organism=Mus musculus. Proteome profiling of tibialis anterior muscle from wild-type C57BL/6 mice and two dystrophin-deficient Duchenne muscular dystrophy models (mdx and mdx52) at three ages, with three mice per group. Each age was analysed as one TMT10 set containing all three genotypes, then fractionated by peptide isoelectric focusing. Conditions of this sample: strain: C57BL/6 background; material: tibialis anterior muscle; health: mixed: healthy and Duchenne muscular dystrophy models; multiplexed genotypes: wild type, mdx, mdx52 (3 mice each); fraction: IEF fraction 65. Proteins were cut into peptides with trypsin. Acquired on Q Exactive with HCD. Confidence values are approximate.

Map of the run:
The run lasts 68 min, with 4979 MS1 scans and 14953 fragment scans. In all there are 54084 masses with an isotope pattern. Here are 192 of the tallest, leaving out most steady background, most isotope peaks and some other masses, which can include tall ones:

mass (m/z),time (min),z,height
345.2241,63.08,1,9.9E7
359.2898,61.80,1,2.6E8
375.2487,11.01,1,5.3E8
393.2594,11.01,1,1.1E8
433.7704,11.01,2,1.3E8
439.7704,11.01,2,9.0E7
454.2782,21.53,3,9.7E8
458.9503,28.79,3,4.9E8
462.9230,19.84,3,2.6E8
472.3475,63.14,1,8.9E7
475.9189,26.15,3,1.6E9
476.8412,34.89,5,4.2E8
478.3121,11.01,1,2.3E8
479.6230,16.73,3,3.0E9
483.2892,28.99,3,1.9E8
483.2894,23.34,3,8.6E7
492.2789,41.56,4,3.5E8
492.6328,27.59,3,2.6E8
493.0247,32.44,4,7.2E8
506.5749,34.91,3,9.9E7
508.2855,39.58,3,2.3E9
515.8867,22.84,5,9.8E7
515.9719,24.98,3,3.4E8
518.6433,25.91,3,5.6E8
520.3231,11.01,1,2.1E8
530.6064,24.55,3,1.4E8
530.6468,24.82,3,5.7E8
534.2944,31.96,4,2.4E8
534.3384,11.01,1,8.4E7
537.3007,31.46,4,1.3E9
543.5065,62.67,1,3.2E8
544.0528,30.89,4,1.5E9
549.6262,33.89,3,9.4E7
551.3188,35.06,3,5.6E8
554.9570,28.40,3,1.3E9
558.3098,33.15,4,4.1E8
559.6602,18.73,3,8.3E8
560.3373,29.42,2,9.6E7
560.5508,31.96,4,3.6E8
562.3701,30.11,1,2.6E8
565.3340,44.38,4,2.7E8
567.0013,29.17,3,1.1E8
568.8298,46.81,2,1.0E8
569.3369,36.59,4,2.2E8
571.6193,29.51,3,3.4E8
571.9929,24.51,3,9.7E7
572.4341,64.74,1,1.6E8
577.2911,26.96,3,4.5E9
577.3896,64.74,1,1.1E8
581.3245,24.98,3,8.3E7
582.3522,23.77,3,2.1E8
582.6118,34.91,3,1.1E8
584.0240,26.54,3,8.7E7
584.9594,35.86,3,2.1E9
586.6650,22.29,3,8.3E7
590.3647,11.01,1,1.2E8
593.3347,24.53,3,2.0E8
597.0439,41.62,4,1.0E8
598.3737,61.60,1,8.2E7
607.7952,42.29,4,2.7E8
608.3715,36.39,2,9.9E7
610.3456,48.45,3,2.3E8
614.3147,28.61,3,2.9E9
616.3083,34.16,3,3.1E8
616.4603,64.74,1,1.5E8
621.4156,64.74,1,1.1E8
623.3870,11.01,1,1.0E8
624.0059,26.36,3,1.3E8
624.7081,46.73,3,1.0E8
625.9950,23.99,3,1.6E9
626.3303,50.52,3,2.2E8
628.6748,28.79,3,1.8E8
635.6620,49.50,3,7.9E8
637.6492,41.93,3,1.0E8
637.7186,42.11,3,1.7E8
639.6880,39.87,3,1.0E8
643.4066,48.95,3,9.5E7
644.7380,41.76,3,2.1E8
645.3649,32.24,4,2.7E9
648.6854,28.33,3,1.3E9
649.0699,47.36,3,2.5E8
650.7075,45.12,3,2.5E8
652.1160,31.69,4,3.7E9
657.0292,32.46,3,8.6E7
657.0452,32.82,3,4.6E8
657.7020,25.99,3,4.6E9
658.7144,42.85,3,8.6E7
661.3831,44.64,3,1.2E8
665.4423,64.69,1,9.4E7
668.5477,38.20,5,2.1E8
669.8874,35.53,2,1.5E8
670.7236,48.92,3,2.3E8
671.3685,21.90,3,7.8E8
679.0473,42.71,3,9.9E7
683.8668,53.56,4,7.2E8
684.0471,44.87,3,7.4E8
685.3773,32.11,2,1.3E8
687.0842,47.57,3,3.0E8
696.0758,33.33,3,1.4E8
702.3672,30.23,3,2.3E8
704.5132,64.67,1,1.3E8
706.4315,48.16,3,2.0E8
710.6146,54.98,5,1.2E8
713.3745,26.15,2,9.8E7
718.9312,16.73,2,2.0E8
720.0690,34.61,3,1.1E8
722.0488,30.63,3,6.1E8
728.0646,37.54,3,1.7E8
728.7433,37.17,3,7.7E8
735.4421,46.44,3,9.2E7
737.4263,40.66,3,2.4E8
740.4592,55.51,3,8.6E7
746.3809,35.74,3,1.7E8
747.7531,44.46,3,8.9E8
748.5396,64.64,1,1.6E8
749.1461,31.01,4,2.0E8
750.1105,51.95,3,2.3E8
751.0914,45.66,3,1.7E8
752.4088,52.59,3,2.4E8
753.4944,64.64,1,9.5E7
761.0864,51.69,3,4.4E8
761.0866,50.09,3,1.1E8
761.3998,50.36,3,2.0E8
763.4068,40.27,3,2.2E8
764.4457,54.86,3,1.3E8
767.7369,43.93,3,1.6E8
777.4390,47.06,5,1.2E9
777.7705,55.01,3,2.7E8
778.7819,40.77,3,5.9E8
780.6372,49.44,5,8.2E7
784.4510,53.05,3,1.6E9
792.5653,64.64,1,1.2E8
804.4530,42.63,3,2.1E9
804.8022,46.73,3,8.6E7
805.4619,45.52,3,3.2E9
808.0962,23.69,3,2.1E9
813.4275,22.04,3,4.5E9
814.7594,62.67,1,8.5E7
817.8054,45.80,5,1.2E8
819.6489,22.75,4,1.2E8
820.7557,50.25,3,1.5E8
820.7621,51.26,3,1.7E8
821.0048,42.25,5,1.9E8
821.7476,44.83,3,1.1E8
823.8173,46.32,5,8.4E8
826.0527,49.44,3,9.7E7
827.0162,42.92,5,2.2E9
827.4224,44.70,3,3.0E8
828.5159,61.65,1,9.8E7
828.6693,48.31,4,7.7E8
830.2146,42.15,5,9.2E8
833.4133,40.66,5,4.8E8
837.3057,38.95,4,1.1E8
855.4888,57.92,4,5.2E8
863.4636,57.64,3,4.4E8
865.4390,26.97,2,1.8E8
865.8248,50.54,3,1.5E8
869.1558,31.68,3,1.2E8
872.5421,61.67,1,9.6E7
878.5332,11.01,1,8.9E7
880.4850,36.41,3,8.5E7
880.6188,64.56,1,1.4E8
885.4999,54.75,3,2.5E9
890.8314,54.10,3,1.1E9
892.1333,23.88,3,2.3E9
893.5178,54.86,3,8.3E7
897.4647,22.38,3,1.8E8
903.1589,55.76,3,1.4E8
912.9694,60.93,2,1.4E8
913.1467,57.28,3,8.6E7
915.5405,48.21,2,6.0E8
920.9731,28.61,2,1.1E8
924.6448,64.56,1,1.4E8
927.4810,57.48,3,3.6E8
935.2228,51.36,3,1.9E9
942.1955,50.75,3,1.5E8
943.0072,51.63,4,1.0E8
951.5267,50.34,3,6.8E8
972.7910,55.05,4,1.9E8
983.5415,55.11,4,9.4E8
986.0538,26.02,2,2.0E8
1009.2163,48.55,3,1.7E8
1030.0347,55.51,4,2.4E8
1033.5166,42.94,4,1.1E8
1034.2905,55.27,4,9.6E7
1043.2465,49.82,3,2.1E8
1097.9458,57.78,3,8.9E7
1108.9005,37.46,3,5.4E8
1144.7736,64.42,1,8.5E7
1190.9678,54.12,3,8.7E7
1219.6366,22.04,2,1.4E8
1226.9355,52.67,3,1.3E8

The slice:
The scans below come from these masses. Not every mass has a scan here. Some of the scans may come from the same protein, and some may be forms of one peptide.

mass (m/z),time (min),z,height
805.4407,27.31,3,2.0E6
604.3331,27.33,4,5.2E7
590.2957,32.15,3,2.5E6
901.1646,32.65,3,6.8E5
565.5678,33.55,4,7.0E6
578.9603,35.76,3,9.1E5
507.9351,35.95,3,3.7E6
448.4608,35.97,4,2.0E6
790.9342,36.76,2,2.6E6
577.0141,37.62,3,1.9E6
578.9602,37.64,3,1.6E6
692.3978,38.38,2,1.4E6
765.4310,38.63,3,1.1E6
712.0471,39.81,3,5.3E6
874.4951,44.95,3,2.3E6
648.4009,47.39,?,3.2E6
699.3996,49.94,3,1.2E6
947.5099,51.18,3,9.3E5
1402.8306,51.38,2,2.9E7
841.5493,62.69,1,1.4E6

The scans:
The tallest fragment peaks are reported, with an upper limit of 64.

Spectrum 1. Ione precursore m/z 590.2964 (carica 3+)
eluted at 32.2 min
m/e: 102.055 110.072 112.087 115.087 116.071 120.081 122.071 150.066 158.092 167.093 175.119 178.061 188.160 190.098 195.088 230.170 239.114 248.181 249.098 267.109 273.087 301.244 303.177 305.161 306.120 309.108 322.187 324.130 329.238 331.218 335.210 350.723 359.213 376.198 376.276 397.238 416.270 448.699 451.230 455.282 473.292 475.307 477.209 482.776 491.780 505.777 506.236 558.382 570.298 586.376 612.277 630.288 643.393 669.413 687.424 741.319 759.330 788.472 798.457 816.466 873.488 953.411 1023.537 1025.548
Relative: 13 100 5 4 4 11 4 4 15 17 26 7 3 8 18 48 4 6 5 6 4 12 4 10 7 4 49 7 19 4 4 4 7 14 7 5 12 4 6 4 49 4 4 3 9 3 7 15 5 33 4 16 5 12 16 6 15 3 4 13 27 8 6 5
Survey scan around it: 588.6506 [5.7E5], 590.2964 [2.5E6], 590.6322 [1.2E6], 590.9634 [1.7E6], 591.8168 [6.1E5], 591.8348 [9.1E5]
Peak identities: no assignments
Peptide: no confident match

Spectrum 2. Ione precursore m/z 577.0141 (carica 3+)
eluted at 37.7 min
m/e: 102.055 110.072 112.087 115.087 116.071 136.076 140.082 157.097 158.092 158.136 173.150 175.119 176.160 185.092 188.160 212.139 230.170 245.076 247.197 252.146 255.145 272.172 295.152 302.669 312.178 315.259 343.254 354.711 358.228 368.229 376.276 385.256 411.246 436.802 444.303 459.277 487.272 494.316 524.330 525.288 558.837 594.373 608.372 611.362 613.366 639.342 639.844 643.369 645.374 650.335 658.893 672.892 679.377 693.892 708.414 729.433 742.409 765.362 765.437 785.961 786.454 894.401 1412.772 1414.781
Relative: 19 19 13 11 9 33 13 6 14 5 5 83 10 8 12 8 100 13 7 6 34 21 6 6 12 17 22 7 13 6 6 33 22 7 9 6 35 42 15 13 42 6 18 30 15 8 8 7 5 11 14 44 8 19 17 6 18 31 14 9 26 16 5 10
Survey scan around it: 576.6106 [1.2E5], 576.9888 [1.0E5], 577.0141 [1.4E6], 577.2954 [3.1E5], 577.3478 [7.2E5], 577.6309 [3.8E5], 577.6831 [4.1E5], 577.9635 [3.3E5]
Peak identities: immonium E at 102.055, immonium R-NH3 at 112.087, y1-NH3 at 158.092, y1 at 175.119, intact tag at 230.170, int DE at 245.076, y2-NH3 at 255.145, y2 at 272.172, a1 at 315.259, b1 at 343.254, y3-NH3 at 368.229, y3 at 385.256, b4^2 at 436.802, b2 at 444.303, b5^2 at 494.316, b6^2 at 558.837, b7^2 at 608.372, y5 at 613.366, y9^2 at 643.369, int TAK[TMT6plex]D at 645.374, b8^2 at 672.892, y10^2 at 693.892, b9^2 at 729.433, y6 at 742.409
Peptide: [TMT6plex]-ITAK[TMT6plex]DEVELPR
Probability: 99%
Could also be: -
Protein: Titin (Ttn, A2ASS6)

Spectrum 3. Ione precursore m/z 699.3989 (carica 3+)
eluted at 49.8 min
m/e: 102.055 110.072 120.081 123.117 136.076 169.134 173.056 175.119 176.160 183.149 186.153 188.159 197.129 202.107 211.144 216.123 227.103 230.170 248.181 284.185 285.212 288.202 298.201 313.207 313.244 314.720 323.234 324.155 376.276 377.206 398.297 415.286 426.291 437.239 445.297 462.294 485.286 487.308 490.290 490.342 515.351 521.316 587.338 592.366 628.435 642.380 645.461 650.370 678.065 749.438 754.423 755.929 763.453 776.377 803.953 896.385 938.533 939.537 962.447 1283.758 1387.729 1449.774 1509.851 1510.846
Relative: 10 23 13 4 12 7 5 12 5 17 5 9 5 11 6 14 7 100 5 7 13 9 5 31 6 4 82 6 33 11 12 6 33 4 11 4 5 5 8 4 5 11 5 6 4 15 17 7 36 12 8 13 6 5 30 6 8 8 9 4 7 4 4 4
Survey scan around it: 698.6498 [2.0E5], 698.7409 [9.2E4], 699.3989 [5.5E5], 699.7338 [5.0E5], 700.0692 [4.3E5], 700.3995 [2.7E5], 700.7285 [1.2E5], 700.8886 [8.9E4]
Peak identities: immonium E at 102.055, intact tag at 230.170, y3-NH3^2 at 314.720, y3^2 at 323.234, int PPE at 324.155, y1 at 376.276, b1 at 377.206, b2-CH4SO at 426.291, int LPPE at 437.239, a2 at 462.294, b2 at 490.290, y2-NH3 at 515.351, y7^2 at 521.316, b3 at 587.338, y3-NH3 at 628.435, y9^2 at 642.380, y3 at 645.461, parent-CH4SO^3 at 678.065, b5-CH4SO at 749.438, y12^2 at 803.953, y9 at 1283.758, b11-CH4SO at 1387.729, y11 at 1509.851, y11 13C at 1510.846
Peptide: [TMT6plex]-M[Oxidation]LPPEIELD[Dehydrated]ADLRK[TMT6plex]
Probability: 45%
Could also be: [TMT6plex]-M[Oxidation]LPPEIELDAD[Dehydrated]LRK[TMT6plex] (confidence 40%); other (confidence 15%)
Too few site-determining ions to place the modification firmly.
Protein: Titin (Ttn, A2ASS6)

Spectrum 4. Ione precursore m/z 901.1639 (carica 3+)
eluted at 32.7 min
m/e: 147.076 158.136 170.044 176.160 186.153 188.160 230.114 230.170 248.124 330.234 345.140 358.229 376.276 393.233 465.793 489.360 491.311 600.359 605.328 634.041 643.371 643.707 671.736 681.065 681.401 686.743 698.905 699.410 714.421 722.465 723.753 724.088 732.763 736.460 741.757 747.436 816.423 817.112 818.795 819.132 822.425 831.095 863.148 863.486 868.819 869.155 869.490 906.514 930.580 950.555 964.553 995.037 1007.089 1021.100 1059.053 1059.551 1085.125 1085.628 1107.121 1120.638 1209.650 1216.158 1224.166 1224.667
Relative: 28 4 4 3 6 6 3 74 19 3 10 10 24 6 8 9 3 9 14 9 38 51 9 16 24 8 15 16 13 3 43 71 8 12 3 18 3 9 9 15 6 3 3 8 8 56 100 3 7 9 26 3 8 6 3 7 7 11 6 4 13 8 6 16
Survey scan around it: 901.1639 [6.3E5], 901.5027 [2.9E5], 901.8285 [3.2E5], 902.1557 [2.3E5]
Peak identities: y1 at 147.076, y2-H2O at 230.114, intact tag at 230.170, y2 at 248.124, a1 at 330.234, y3-H2O at 345.140, b1 at 358.229, b5^2 at 465.793, b8^2 at 736.460, b5 at 930.580, b12^2 at 964.553, b13^2 at 1021.100, b14^2 at 1085.125, b14^2 13C at 1085.628, b15^2 at 1120.638
Peptide: [TMT6plex]-QGASK[TMT6plex]PSK[TMT6plex]PTEEIQAVDTQ
Probability: 85%
Could also be: other (confidence 15%)
Protein: Titin (Ttn, A2ASS6)

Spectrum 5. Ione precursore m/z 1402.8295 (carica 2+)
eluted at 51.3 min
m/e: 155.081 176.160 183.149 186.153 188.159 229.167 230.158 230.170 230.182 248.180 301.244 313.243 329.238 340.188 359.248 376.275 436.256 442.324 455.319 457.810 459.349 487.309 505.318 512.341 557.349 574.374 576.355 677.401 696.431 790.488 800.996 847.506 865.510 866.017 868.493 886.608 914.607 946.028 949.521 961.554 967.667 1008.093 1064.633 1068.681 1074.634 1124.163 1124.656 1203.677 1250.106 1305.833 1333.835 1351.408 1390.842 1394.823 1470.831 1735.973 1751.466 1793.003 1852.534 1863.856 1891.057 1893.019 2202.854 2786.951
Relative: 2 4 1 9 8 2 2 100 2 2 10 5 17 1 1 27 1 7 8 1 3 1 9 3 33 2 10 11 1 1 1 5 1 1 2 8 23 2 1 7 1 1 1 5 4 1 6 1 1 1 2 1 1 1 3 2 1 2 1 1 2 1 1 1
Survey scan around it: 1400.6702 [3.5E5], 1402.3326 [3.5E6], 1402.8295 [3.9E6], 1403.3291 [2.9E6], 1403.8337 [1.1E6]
Peak identities: int PG at 155.081, intact tag at 230.170, a1 at 301.244, b1 at 329.238, int PLE at 340.188, y1-NH3 at 359.248, y1 at 376.275, int PAGPL at 436.256, b2 at 442.324, int K[TMT6plex]P at 455.319, y2-H2O at 487.309, y2 at 505.318, int K[TMT6plex]PG at 512.341, b3 at 557.349, y3 at 576.355, y4 at 677.401, y5 at 790.488, b12^2 at 800.996, y6 at 847.506, b13^2 at 865.510, b13^2 13C at 866.017, y15^2 at 868.493, a4 at 886.608, b4 at 914.607, y7 at 961.554, b6 at 1068.681, y8 at 1074.634, y18^2 at 1124.163, y18^2 13C at 1124.656, y9 at 1203.677, a9 at 1305.833, b9 at 1333.835, b10 at 1390.842, y12 at 1470.831, y15 at 1735.973, y16 at 1793.003
Peptide: [TMT6plex]-VLDK[TMT6plex]PGPPAGPLEINGLTAEK[TMT6plex] selected as M+1
Probability: 99%
Could also be: -
Protein: Titin (Ttn, A2ASS6)

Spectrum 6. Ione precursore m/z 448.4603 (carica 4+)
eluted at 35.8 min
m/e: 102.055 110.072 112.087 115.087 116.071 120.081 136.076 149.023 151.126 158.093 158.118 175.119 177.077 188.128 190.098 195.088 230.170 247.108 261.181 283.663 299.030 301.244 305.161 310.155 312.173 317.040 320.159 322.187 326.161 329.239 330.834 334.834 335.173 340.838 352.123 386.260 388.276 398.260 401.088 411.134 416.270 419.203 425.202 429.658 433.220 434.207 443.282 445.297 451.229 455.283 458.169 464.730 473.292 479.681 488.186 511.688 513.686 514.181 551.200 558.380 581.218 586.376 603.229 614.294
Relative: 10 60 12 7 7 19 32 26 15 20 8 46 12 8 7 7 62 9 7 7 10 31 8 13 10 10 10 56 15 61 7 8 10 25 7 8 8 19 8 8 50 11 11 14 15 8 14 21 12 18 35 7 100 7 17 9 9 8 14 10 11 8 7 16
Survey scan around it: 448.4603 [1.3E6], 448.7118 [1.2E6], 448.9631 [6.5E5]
Peak identities: immonium E at 102.055, immonium H at 110.072, immonium R-NH3 at 112.087, immonium F at 120.081, immonium Y at 136.076, y1-NH3 at 158.093, y1 at 175.119, int GH at 195.088, intact tag at 230.170, a1 at 301.244, y2-NH3 at 305.161, y2 at 322.187, b1 at 329.239, a2 at 388.276, b2-H2O at 398.260, b2 at 416.270, y3-H2O at 433.220, y3-NH3 at 434.207, a3 at 445.297, y3 at 451.229, b3-H2O at 455.283, b3 at 473.292, y7^2 at 488.186, a4 at 558.380, b4 at 586.376, y9^2 at 603.229, y4 at 614.294
Peptide: [TMT6plex]-VSGLTEGHEYEFR with a calcium ion in place of two protons (+37.947 Da); the site is not settled
Probability: 90%
Could also be: -
Protein: Titin (Ttn, A2ASS6)

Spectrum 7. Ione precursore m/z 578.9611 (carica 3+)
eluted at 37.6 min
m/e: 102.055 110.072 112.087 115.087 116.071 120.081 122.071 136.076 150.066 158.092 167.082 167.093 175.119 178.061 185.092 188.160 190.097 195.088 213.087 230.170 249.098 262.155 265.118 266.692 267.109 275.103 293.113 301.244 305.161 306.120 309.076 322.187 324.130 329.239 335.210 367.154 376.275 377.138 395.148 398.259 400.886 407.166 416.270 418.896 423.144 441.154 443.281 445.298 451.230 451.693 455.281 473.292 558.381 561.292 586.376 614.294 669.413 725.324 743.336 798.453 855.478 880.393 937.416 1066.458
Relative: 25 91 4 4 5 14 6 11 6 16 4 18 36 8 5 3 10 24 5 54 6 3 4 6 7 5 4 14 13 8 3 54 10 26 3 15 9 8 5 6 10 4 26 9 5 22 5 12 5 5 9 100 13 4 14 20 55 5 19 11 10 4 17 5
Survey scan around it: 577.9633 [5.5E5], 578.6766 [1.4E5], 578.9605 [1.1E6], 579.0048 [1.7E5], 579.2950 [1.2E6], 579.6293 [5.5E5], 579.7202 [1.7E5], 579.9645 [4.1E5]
Relative to scan 6, this peptide measures about 55.95 Da lighter. Recurring here: scan 6's b1, b2, b3, b4, y1, y2, y3 and y4.
Peak identities: immonium E at 102.055, immonium H at 110.072, immonium R-NH3 at 112.087, immonium F at 120.081, immonium Y at 136.076, y1-NH3 at 158.092, int GH-CO at 167.093, y1 at 175.119, int T[Dehydrated]E-CO at 185.092, int GH at 195.088, int T[Dehydrated]E at 213.087, intact tag at 230.170, int HE-H2O at 249.098, int EY-CO at 265.118, int HE at 267.109, int EY-H2O at 275.103, int EY at 293.113, a1 at 301.244, y2-NH3 at 305.161, int EGH-H2O at 306.120, y2 at 322.187, int EGH at 324.130, b1 at 329.239, b2-H2O at 398.259, int T[Dehydrated]EGH at 407.166, b2 at 416.270, a3 at 445.298, y3 at 451.230, b3-H2O at 455.281, b3 at 473.292, a4 at 558.381, b9^2 at 561.292, b4 at 586.376, y4 at 614.294, b5 at 669.413, y5-H2O at 725.324, y5 at 743.336, b6 at 798.453, b7 at 855.478, y6 at 880.393, y7 at 937.416, y8 at 1066.458
Peptide: [TMT6plex]-VSGLT[Dehydrated]EGHEYEFR
Probability: 90%
Could also be: -
Protein: Titin (Ttn, A2ASS6)

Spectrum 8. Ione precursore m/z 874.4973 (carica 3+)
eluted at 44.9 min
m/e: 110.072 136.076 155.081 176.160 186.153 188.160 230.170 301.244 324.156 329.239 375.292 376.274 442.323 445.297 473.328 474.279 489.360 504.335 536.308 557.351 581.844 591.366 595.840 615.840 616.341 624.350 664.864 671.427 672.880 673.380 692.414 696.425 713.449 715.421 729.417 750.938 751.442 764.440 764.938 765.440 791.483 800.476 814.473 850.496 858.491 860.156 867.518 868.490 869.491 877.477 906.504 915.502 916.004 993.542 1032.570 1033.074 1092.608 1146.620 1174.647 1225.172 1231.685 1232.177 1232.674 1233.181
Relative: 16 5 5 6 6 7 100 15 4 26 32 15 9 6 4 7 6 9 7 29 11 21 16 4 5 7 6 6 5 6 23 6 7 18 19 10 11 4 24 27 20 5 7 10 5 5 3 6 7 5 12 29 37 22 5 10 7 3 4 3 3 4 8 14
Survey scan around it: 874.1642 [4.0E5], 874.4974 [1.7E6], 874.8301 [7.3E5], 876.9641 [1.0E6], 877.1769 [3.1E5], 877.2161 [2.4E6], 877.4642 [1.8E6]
Peak identities: intact tag at 230.170, a1 at 301.244, int PPE at 324.156, b1 at 329.239, y1 at 376.274, b2 at 442.323, b7-NH3^2 at 474.279, b3 at 557.351, b9^2 at 595.840, b10-NH3^2 at 615.840, b10-NH3^2 13C at 616.341, b10^2 at 624.350, b11^2 at 672.880, b11^2 13C at 673.380, b4-NH3 at 696.425, b4 at 713.449, b12^2 at 729.417, b13^2 at 764.938, b13^2 13C at 765.440, b14^2 at 814.473, b6-NH3 at 850.496, b6 at 867.518, parent-H2O^3 at 868.490, b16-H2O^2 at 906.504, b16^2 at 915.502, b16^2 13C at 916.004, y9-H2O at 1146.620
Peptide: [TMT6plex]-VLDRPGPPEGPLAVSDVTSEK[TMT6plex]
Probability: 90%
Could also be: -
Protein: Titin (Ttn, A2ASS6)

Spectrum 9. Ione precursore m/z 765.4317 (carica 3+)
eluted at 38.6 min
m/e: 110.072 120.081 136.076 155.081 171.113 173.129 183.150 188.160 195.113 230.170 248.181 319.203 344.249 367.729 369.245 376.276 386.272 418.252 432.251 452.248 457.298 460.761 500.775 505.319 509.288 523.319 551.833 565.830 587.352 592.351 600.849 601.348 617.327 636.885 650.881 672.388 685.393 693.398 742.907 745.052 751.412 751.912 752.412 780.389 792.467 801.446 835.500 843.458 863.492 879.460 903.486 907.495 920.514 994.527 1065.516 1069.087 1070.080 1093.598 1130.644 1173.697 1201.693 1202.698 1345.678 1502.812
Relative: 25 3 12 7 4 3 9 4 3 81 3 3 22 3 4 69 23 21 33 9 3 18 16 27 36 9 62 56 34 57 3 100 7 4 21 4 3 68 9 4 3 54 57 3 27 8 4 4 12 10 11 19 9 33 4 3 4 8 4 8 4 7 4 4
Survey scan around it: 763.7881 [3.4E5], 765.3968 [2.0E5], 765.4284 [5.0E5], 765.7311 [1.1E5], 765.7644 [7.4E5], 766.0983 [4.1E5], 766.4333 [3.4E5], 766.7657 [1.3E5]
Against scan 8, this peptide measures about 327.20 Da lighter. The peaks in common include scan 8's y1. Moved by the same mass, divided by the ion's charge: that scan's b9^2 to 432.251 (b6^2 here), b10^2 to 460.761 (b7^2 here), b11^2 to 509.288 (b8^2 here), b12^2 to 565.830 (b9^2 here), b13^2 to 601.348 (b10^2 here).
Peak identities: int PG at 155.081, int AV at 171.113, int PP at 195.113, intact tag at 230.170, b4^2 at 319.203, b5^2 at 367.729, y1 at 376.276, b1 at 386.272, b6^2 at 432.251, b7-NH3^2 at 452.248, b7^2 at 460.761, b8-NH3^2 at 500.775, y2 at 505.319, b8^2 at 509.288, b3-NH3 at 523.319, b9^2 at 565.830, y3 at 592.351, b10^2 at 601.348, b11^2 at 650.881, b12-H2O^2 at 685.393, y4 at 693.398, b13-H2O^2 at 742.907, b13^2 at 751.912, b13^2 13C at 752.412, y5 at 792.467, b14^2 at 801.446, a6 at 835.500, b15-NH3^2 at 843.458, b6 at 863.492, b7-NH3 at 903.486, y6 at 907.495, b7 at 920.514, y7 at 994.527, y8 at 1093.598, b9 at 1130.644, a10 at 1173.697, b10 at 1201.693, b13 at 1502.812
Peptide: [TMT6plex]-RPGPPEGPLAVSDVTSEK[TMT6plex]
Probability: 99%
Could also be: -
Protein: Titin (Ttn, A2ASS6)

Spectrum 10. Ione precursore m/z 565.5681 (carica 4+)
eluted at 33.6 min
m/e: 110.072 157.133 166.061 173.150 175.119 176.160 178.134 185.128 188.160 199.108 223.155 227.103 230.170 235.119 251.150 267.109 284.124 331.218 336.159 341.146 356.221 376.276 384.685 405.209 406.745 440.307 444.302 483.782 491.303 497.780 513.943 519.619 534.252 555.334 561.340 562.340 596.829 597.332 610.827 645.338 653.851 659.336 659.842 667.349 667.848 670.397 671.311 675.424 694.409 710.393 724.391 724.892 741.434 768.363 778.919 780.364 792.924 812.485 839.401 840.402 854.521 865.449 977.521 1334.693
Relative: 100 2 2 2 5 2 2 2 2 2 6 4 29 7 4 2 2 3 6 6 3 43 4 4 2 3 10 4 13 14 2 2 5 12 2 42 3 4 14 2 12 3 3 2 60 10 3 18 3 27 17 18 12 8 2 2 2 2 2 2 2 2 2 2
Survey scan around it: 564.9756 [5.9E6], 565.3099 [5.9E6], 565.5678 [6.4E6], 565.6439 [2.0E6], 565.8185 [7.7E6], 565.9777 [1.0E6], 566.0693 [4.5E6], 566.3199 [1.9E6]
Peak identities: immonium H at 110.072, int IA-CO at 157.133, int IA at 185.128, int EP-CO at 199.108, int LH-CO at 223.155, int EP at 227.103, intact tag at 230.170, int LH at 251.150, int PGE at 284.124, int PEN at 341.146, b4^2 at 356.221, y1 at 376.276, y5^2 at 406.745, b2 at 440.307, y2 at 491.303, b7^2 at 497.780, b3 at 555.334, y3 at 562.340, b9^2 at 610.827, b10-NH3^2 at 659.336, b10-NH3^2 13C at 659.842, b10^2 at 667.848, y4 at 675.424, b4-NH3 at 694.409, b11^2 at 724.391, b11^2 13C at 724.892, b12^2 at 792.924, y5 at 812.485, b7-NH3 at 977.521, b10 at 1334.693
Peptide: [TMT6plex]-PIDRPGEPENLHIADK[TMT6plex]
Probability: 99%
Could also be: -
Protein: Titin (Ttn, A2ASS6)

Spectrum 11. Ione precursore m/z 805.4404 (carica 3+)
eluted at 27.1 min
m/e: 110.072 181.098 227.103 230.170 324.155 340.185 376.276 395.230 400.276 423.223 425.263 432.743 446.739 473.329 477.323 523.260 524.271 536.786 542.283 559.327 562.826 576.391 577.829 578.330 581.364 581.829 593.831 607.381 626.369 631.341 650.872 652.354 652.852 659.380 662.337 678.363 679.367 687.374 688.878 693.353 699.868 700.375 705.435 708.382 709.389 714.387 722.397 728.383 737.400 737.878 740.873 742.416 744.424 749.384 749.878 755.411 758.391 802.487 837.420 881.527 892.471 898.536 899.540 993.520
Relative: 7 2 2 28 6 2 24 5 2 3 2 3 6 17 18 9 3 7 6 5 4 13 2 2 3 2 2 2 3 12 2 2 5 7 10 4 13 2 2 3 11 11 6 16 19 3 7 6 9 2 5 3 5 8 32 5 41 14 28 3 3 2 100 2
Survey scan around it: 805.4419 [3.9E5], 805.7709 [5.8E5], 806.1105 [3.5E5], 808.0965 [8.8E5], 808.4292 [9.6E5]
Peak identities: int PE at 227.103, intact tag at 230.170, int PPE at 324.155, y1 at 376.276, int PPEV at 423.223, y2 at 477.323, int PGRPD at 523.260, int PPEVT at 524.271, b6-H2O^2 at 536.786, b2 at 559.327, y3 at 576.391, b8^2 at 652.354, y4 at 705.435, b3 at 722.397, b10-H2O^2 at 749.384, b10-NH3^2 at 749.878, b10^2 at 758.391, y5 at 802.487, b4 at 837.420, y6-H2O at 881.527, y6 at 899.540, b5 at 993.520
Peptide: [TMT6plex]-TK[Succinyl]YDRPGRPDPPEVTK[TMT6plex]
Probability: 90%
Could also be: -
Protein: Titin (Ttn, A2ASS6)

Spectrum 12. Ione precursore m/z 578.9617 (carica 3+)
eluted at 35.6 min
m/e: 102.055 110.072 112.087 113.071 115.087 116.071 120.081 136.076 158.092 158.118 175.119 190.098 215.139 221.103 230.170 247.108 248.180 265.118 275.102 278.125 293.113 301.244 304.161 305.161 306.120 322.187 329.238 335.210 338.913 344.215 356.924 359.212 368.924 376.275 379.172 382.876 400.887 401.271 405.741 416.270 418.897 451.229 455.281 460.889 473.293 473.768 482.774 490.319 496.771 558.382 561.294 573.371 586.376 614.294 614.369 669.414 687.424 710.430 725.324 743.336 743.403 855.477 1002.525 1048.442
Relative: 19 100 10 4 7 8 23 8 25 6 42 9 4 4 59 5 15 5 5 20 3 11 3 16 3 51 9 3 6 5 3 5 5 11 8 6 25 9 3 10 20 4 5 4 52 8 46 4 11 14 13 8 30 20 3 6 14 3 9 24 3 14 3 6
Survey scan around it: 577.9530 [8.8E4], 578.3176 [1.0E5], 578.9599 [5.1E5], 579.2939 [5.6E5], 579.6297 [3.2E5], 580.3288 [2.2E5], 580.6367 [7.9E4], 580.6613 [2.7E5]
Same precursor as scan 7, but 2 min earlier. A modification may sit on another residue here, which would move the fragments between the two sites. The peaks in common include that scan's b4, b7, b9^2, y1, y2, y3, y4 and y5.
Peak identities: immonium E at 102.055, immonium H at 110.072, immonium R-NH3 at 112.087, immonium F at 120.081, immonium Y at 136.076, y1-NH3 at 158.092, y1 at 175.119, int LT at 215.139, intact tag at 230.170, int EY-CO at 265.118, int EY-H2O at 275.102, int EY at 293.113, a1 at 301.244, y2-NH3 at 305.161, int E[Dehydrated]GH at 306.120, y2 at 322.187, b1 at 329.238, b2 at 416.270, y3 at 451.229, b3-H2O at 455.281, b3 at 473.293, b8^2 at 496.771, a4 at 558.382, b9^2 at 561.294, b4 at 586.376, y4 at 614.294, b5-H2O at 669.414, b5 at 687.424, y5-H2O at 725.324, y5 at 743.336, b7 at 855.477, y8 at 1048.442
Peptide: [TMT6plex]-VSGLTE[Dehydrated]GHEYEFR
Probability: 85%
Could also be: other (confidence 15%)
Protein: Titin (Ttn, A2ASS6)

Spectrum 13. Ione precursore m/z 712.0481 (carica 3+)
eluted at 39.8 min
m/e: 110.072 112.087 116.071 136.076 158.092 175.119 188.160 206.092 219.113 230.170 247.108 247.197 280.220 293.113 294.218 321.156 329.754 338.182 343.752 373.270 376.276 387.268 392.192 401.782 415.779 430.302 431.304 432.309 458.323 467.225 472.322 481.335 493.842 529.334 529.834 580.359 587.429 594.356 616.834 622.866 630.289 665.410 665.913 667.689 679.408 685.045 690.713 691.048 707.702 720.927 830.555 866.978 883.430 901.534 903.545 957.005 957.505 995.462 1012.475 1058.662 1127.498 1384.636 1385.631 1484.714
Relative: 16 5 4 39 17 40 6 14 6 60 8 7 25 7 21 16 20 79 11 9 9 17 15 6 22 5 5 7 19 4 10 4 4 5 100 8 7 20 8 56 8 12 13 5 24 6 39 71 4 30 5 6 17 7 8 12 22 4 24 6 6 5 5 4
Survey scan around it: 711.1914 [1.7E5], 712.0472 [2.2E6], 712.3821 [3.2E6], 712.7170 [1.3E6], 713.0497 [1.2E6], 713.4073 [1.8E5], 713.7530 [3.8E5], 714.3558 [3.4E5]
Peak identities: immonium R-NH3 at 112.087, immonium Y at 136.076, y1-NH3 at 158.092, y1 at 175.119, intact tag at 230.170, int YE at 293.113, b1^2 at 294.218, y2-NH3 at 321.156, y2 at 338.182, b2^2 at 343.752, b3^2 at 387.268, b4^2 at 415.779, y3 at 467.225, b5^2 at 472.322, b6^2 at 529.834, b1 at 587.429, b7^2 at 594.356, b8^2 at 622.866, y4 at 630.289, b9^2 at 679.408, parent-CH4SO^3 at 690.713, parent-CH4SO^3 13C at 691.048, b4 at 830.555, y7-CH4SO at 883.430, y8-CH4SO at 1012.475, b6 at 1058.662, y9-CH4SO at 1127.498, y12-CH4SO at 1384.636, y12-CH4SO 13C at 1385.631
Peptide: [TMT6plex]-K[TMT6plex]VSGLDEGLM[Oxidation]YEYR
Probability: 99%
Could also be: -
Protein: Titin (Ttn, A2ASS6)

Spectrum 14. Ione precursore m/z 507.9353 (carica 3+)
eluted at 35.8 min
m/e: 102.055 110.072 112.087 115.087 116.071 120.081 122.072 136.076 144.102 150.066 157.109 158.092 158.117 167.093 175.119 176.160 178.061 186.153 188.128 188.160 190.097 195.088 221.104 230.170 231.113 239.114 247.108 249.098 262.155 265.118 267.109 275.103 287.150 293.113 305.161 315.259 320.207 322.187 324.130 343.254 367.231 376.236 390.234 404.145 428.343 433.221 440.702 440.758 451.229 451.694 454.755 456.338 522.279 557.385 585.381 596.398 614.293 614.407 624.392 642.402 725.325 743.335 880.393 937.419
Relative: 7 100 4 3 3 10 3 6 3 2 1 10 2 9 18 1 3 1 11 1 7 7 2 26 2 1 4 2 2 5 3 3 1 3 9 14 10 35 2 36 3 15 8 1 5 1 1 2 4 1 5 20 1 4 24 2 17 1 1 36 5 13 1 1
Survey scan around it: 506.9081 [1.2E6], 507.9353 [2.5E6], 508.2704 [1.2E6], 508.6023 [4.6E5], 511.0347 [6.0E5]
Peak identities: immonium E at 102.055, immonium H at 110.072, immonium R-NH3 at 112.087, immonium F at 120.081, immonium Y at 136.076, y1-H2O at 157.109, y1-NH3 at 158.092, int GH-CO at 167.093, y1 at 175.119, int GH at 195.088, intact tag at 230.170, int HE-CO at 239.114, int HE-H2O at 249.098, int EY-CO at 265.118, int HE at 267.109, int EY-H2O at 275.103, int EY at 293.113, y2-NH3 at 305.161, a1 at 315.259, y2 at 322.187, int EGH at 324.130, b1 at 343.254, b5^2 at 390.234, a2 at 428.343, y3-H2O at 433.221, y6^2 at 440.702, y3 at 451.229, b6^2 at 454.755, b2 at 456.338, a3 at 557.385, b3 at 585.381, y4 at 614.293, a4 at 614.407, b4-H2O at 624.392, b4 at 642.402, y5-H2O at 725.325, y5 at 743.335, y6 at 880.393, y7 at 937.419
Peptide: [TMT6plex]-LIEGHEYQ[Deamidated]FR
Probability: 99%
Could also be: -
Protein: Titin (Ttn, A2ASS6)

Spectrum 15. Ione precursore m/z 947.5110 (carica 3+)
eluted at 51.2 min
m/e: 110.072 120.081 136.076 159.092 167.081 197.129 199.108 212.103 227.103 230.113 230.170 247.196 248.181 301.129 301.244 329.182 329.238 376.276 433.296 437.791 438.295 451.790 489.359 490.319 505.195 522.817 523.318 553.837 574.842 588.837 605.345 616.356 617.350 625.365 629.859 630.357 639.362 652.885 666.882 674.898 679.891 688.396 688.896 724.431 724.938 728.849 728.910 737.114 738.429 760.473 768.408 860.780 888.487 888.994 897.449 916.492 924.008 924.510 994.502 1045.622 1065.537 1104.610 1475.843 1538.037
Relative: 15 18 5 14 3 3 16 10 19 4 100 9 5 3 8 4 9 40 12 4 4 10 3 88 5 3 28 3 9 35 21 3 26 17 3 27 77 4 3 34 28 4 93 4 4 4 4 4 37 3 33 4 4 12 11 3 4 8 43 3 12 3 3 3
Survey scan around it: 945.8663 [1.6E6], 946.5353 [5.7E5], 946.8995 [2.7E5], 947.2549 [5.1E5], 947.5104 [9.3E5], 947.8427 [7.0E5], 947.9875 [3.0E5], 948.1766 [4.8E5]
Peak identities: immonium Y at 136.076, immonium W at 159.092, int PE-CO at 199.108, int PE at 227.103, intact tag at 230.170, int WN at 301.129, a1 at 301.244, b1 at 329.238, y1 at 376.276, y2 at 433.296, b4^2 at 451.790, y3 at 490.319, int EE[Methyl]MT at 505.195, b5^2 at 523.318, b6^2 at 588.837, y4 at 605.345, b7-H2O^2 at 630.357, b7^2 at 639.362, b8-H2O^2 at 679.891, b8^2 at 688.896, b9^2 at 738.429, y5 at 768.408, b11^2 at 888.487, y6 at 897.449, b12^2 at 924.008, b12^2 13C at 924.510, y7 at 994.502, b5 at 1045.622, y8 at 1065.537, b9 at 1475.843
Peptide: [TMT6plex]-VSK[TMT6plex]EE[Methyl]MTVVWNAPEYDGGK[TMT6plex]
Probability: 80%
Could also be: [TMT6plex]-VSK[TMT6plex]E[Methyl]EMTVVWNAPEYDGGK[TMT6plex] (confidence 5%)
Too few site-determining ions to place the modification firmly.
Protein: Titin (Ttn, A2ASS6)

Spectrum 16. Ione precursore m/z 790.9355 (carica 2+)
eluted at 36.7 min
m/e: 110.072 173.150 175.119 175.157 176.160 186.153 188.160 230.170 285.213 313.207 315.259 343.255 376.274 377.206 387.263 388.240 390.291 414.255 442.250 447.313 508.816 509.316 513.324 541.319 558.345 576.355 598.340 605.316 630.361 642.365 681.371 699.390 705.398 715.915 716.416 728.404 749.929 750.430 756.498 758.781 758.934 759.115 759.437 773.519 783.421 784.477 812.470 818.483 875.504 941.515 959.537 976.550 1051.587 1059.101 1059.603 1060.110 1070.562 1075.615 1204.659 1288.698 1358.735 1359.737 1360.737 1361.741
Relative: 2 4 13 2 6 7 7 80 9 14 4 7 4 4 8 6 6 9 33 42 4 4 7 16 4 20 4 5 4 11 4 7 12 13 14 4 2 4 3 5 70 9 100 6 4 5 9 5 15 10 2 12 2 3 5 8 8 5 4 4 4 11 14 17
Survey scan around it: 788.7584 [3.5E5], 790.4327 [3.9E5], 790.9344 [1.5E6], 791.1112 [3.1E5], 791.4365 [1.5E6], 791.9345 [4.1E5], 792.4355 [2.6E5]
Peak identities: no assignments
Peptide: unknown

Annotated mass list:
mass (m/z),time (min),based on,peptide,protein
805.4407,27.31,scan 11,[TMT6plex]-TK[Succinyl]YDRPGRPDPPEVTK[TMT6plex],Ttn
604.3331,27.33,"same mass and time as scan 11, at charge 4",[TMT6plex]-TK[Succinyl]YDRPGRPDPPEVTK[TMT6plex],Ttn
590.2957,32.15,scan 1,unlabelled,-
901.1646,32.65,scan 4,[TMT6plex]-QGASK[TMT6plex]PSK[TMT6plex]PTEEIQAVDTQ,Ttn
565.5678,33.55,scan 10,[TMT6plex]-PIDRPGEPENLHIADK[TMT6plex],Ttn
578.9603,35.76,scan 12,[TMT6plex]-VSGLTE[Dehydrated]GHEYEFR,Ttn
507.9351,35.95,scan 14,[TMT6plex]-LIEGHEYQ[Deamidated]FR,Ttn
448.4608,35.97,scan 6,"[TMT6plex]-VSGLTEGHEYEFR plus a calcium ion in place of two protons (+37.947 Da), site not determined",Ttn
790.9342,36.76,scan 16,unlabelled,-
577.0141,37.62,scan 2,[TMT6plex]-ITAK[TMT6plex]DEVELPR,Ttn
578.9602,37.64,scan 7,[TMT6plex]-VSGLT[Dehydrated]EGHEYEFR,Ttn
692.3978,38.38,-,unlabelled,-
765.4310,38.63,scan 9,[TMT6plex]-RPGPPEGPLAVSDVTSEK[TMT6plex],Ttn
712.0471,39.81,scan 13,[TMT6plex]-K[TMT6plex]VSGLDEGLM[Oxidation]YEYR,Ttn
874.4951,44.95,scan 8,[TMT6plex]-VLDRPGPPEGPLAVSDVTSEK[TMT6plex],Ttn
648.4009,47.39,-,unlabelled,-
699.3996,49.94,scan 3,[TMT6plex]-M[Oxidation]LPPEIELD[Dehydrated]ADLRK[TMT6plex] (site uncertain),Ttn
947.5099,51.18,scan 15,[TMT6plex]-VSK[TMT6plex]EE[Methyl]MTVVWNAPEYDGGK[TMT6plex] (site uncertain),Ttn
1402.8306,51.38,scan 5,[TMT6plex]-VLDK[TMT6plex]PGPPAGPLEINGLTAEK[TMT6plex] selected as M+1,Ttn
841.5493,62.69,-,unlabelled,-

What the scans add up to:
- Scans 2, 3, 4, 5, 6, 7, 8, 9, 10, 11, 12, 13, 14 and 15: 12 peptides of Titin (Ttn, A2ASS6). These scans cover residues 15456-15474, 19886-19901, 20180-20214, 21241-21250, 23340-23360, 23505-23517, 23644-23657, 25403-25413, 27436-27449 and 27668-27688 of its 35213 residues.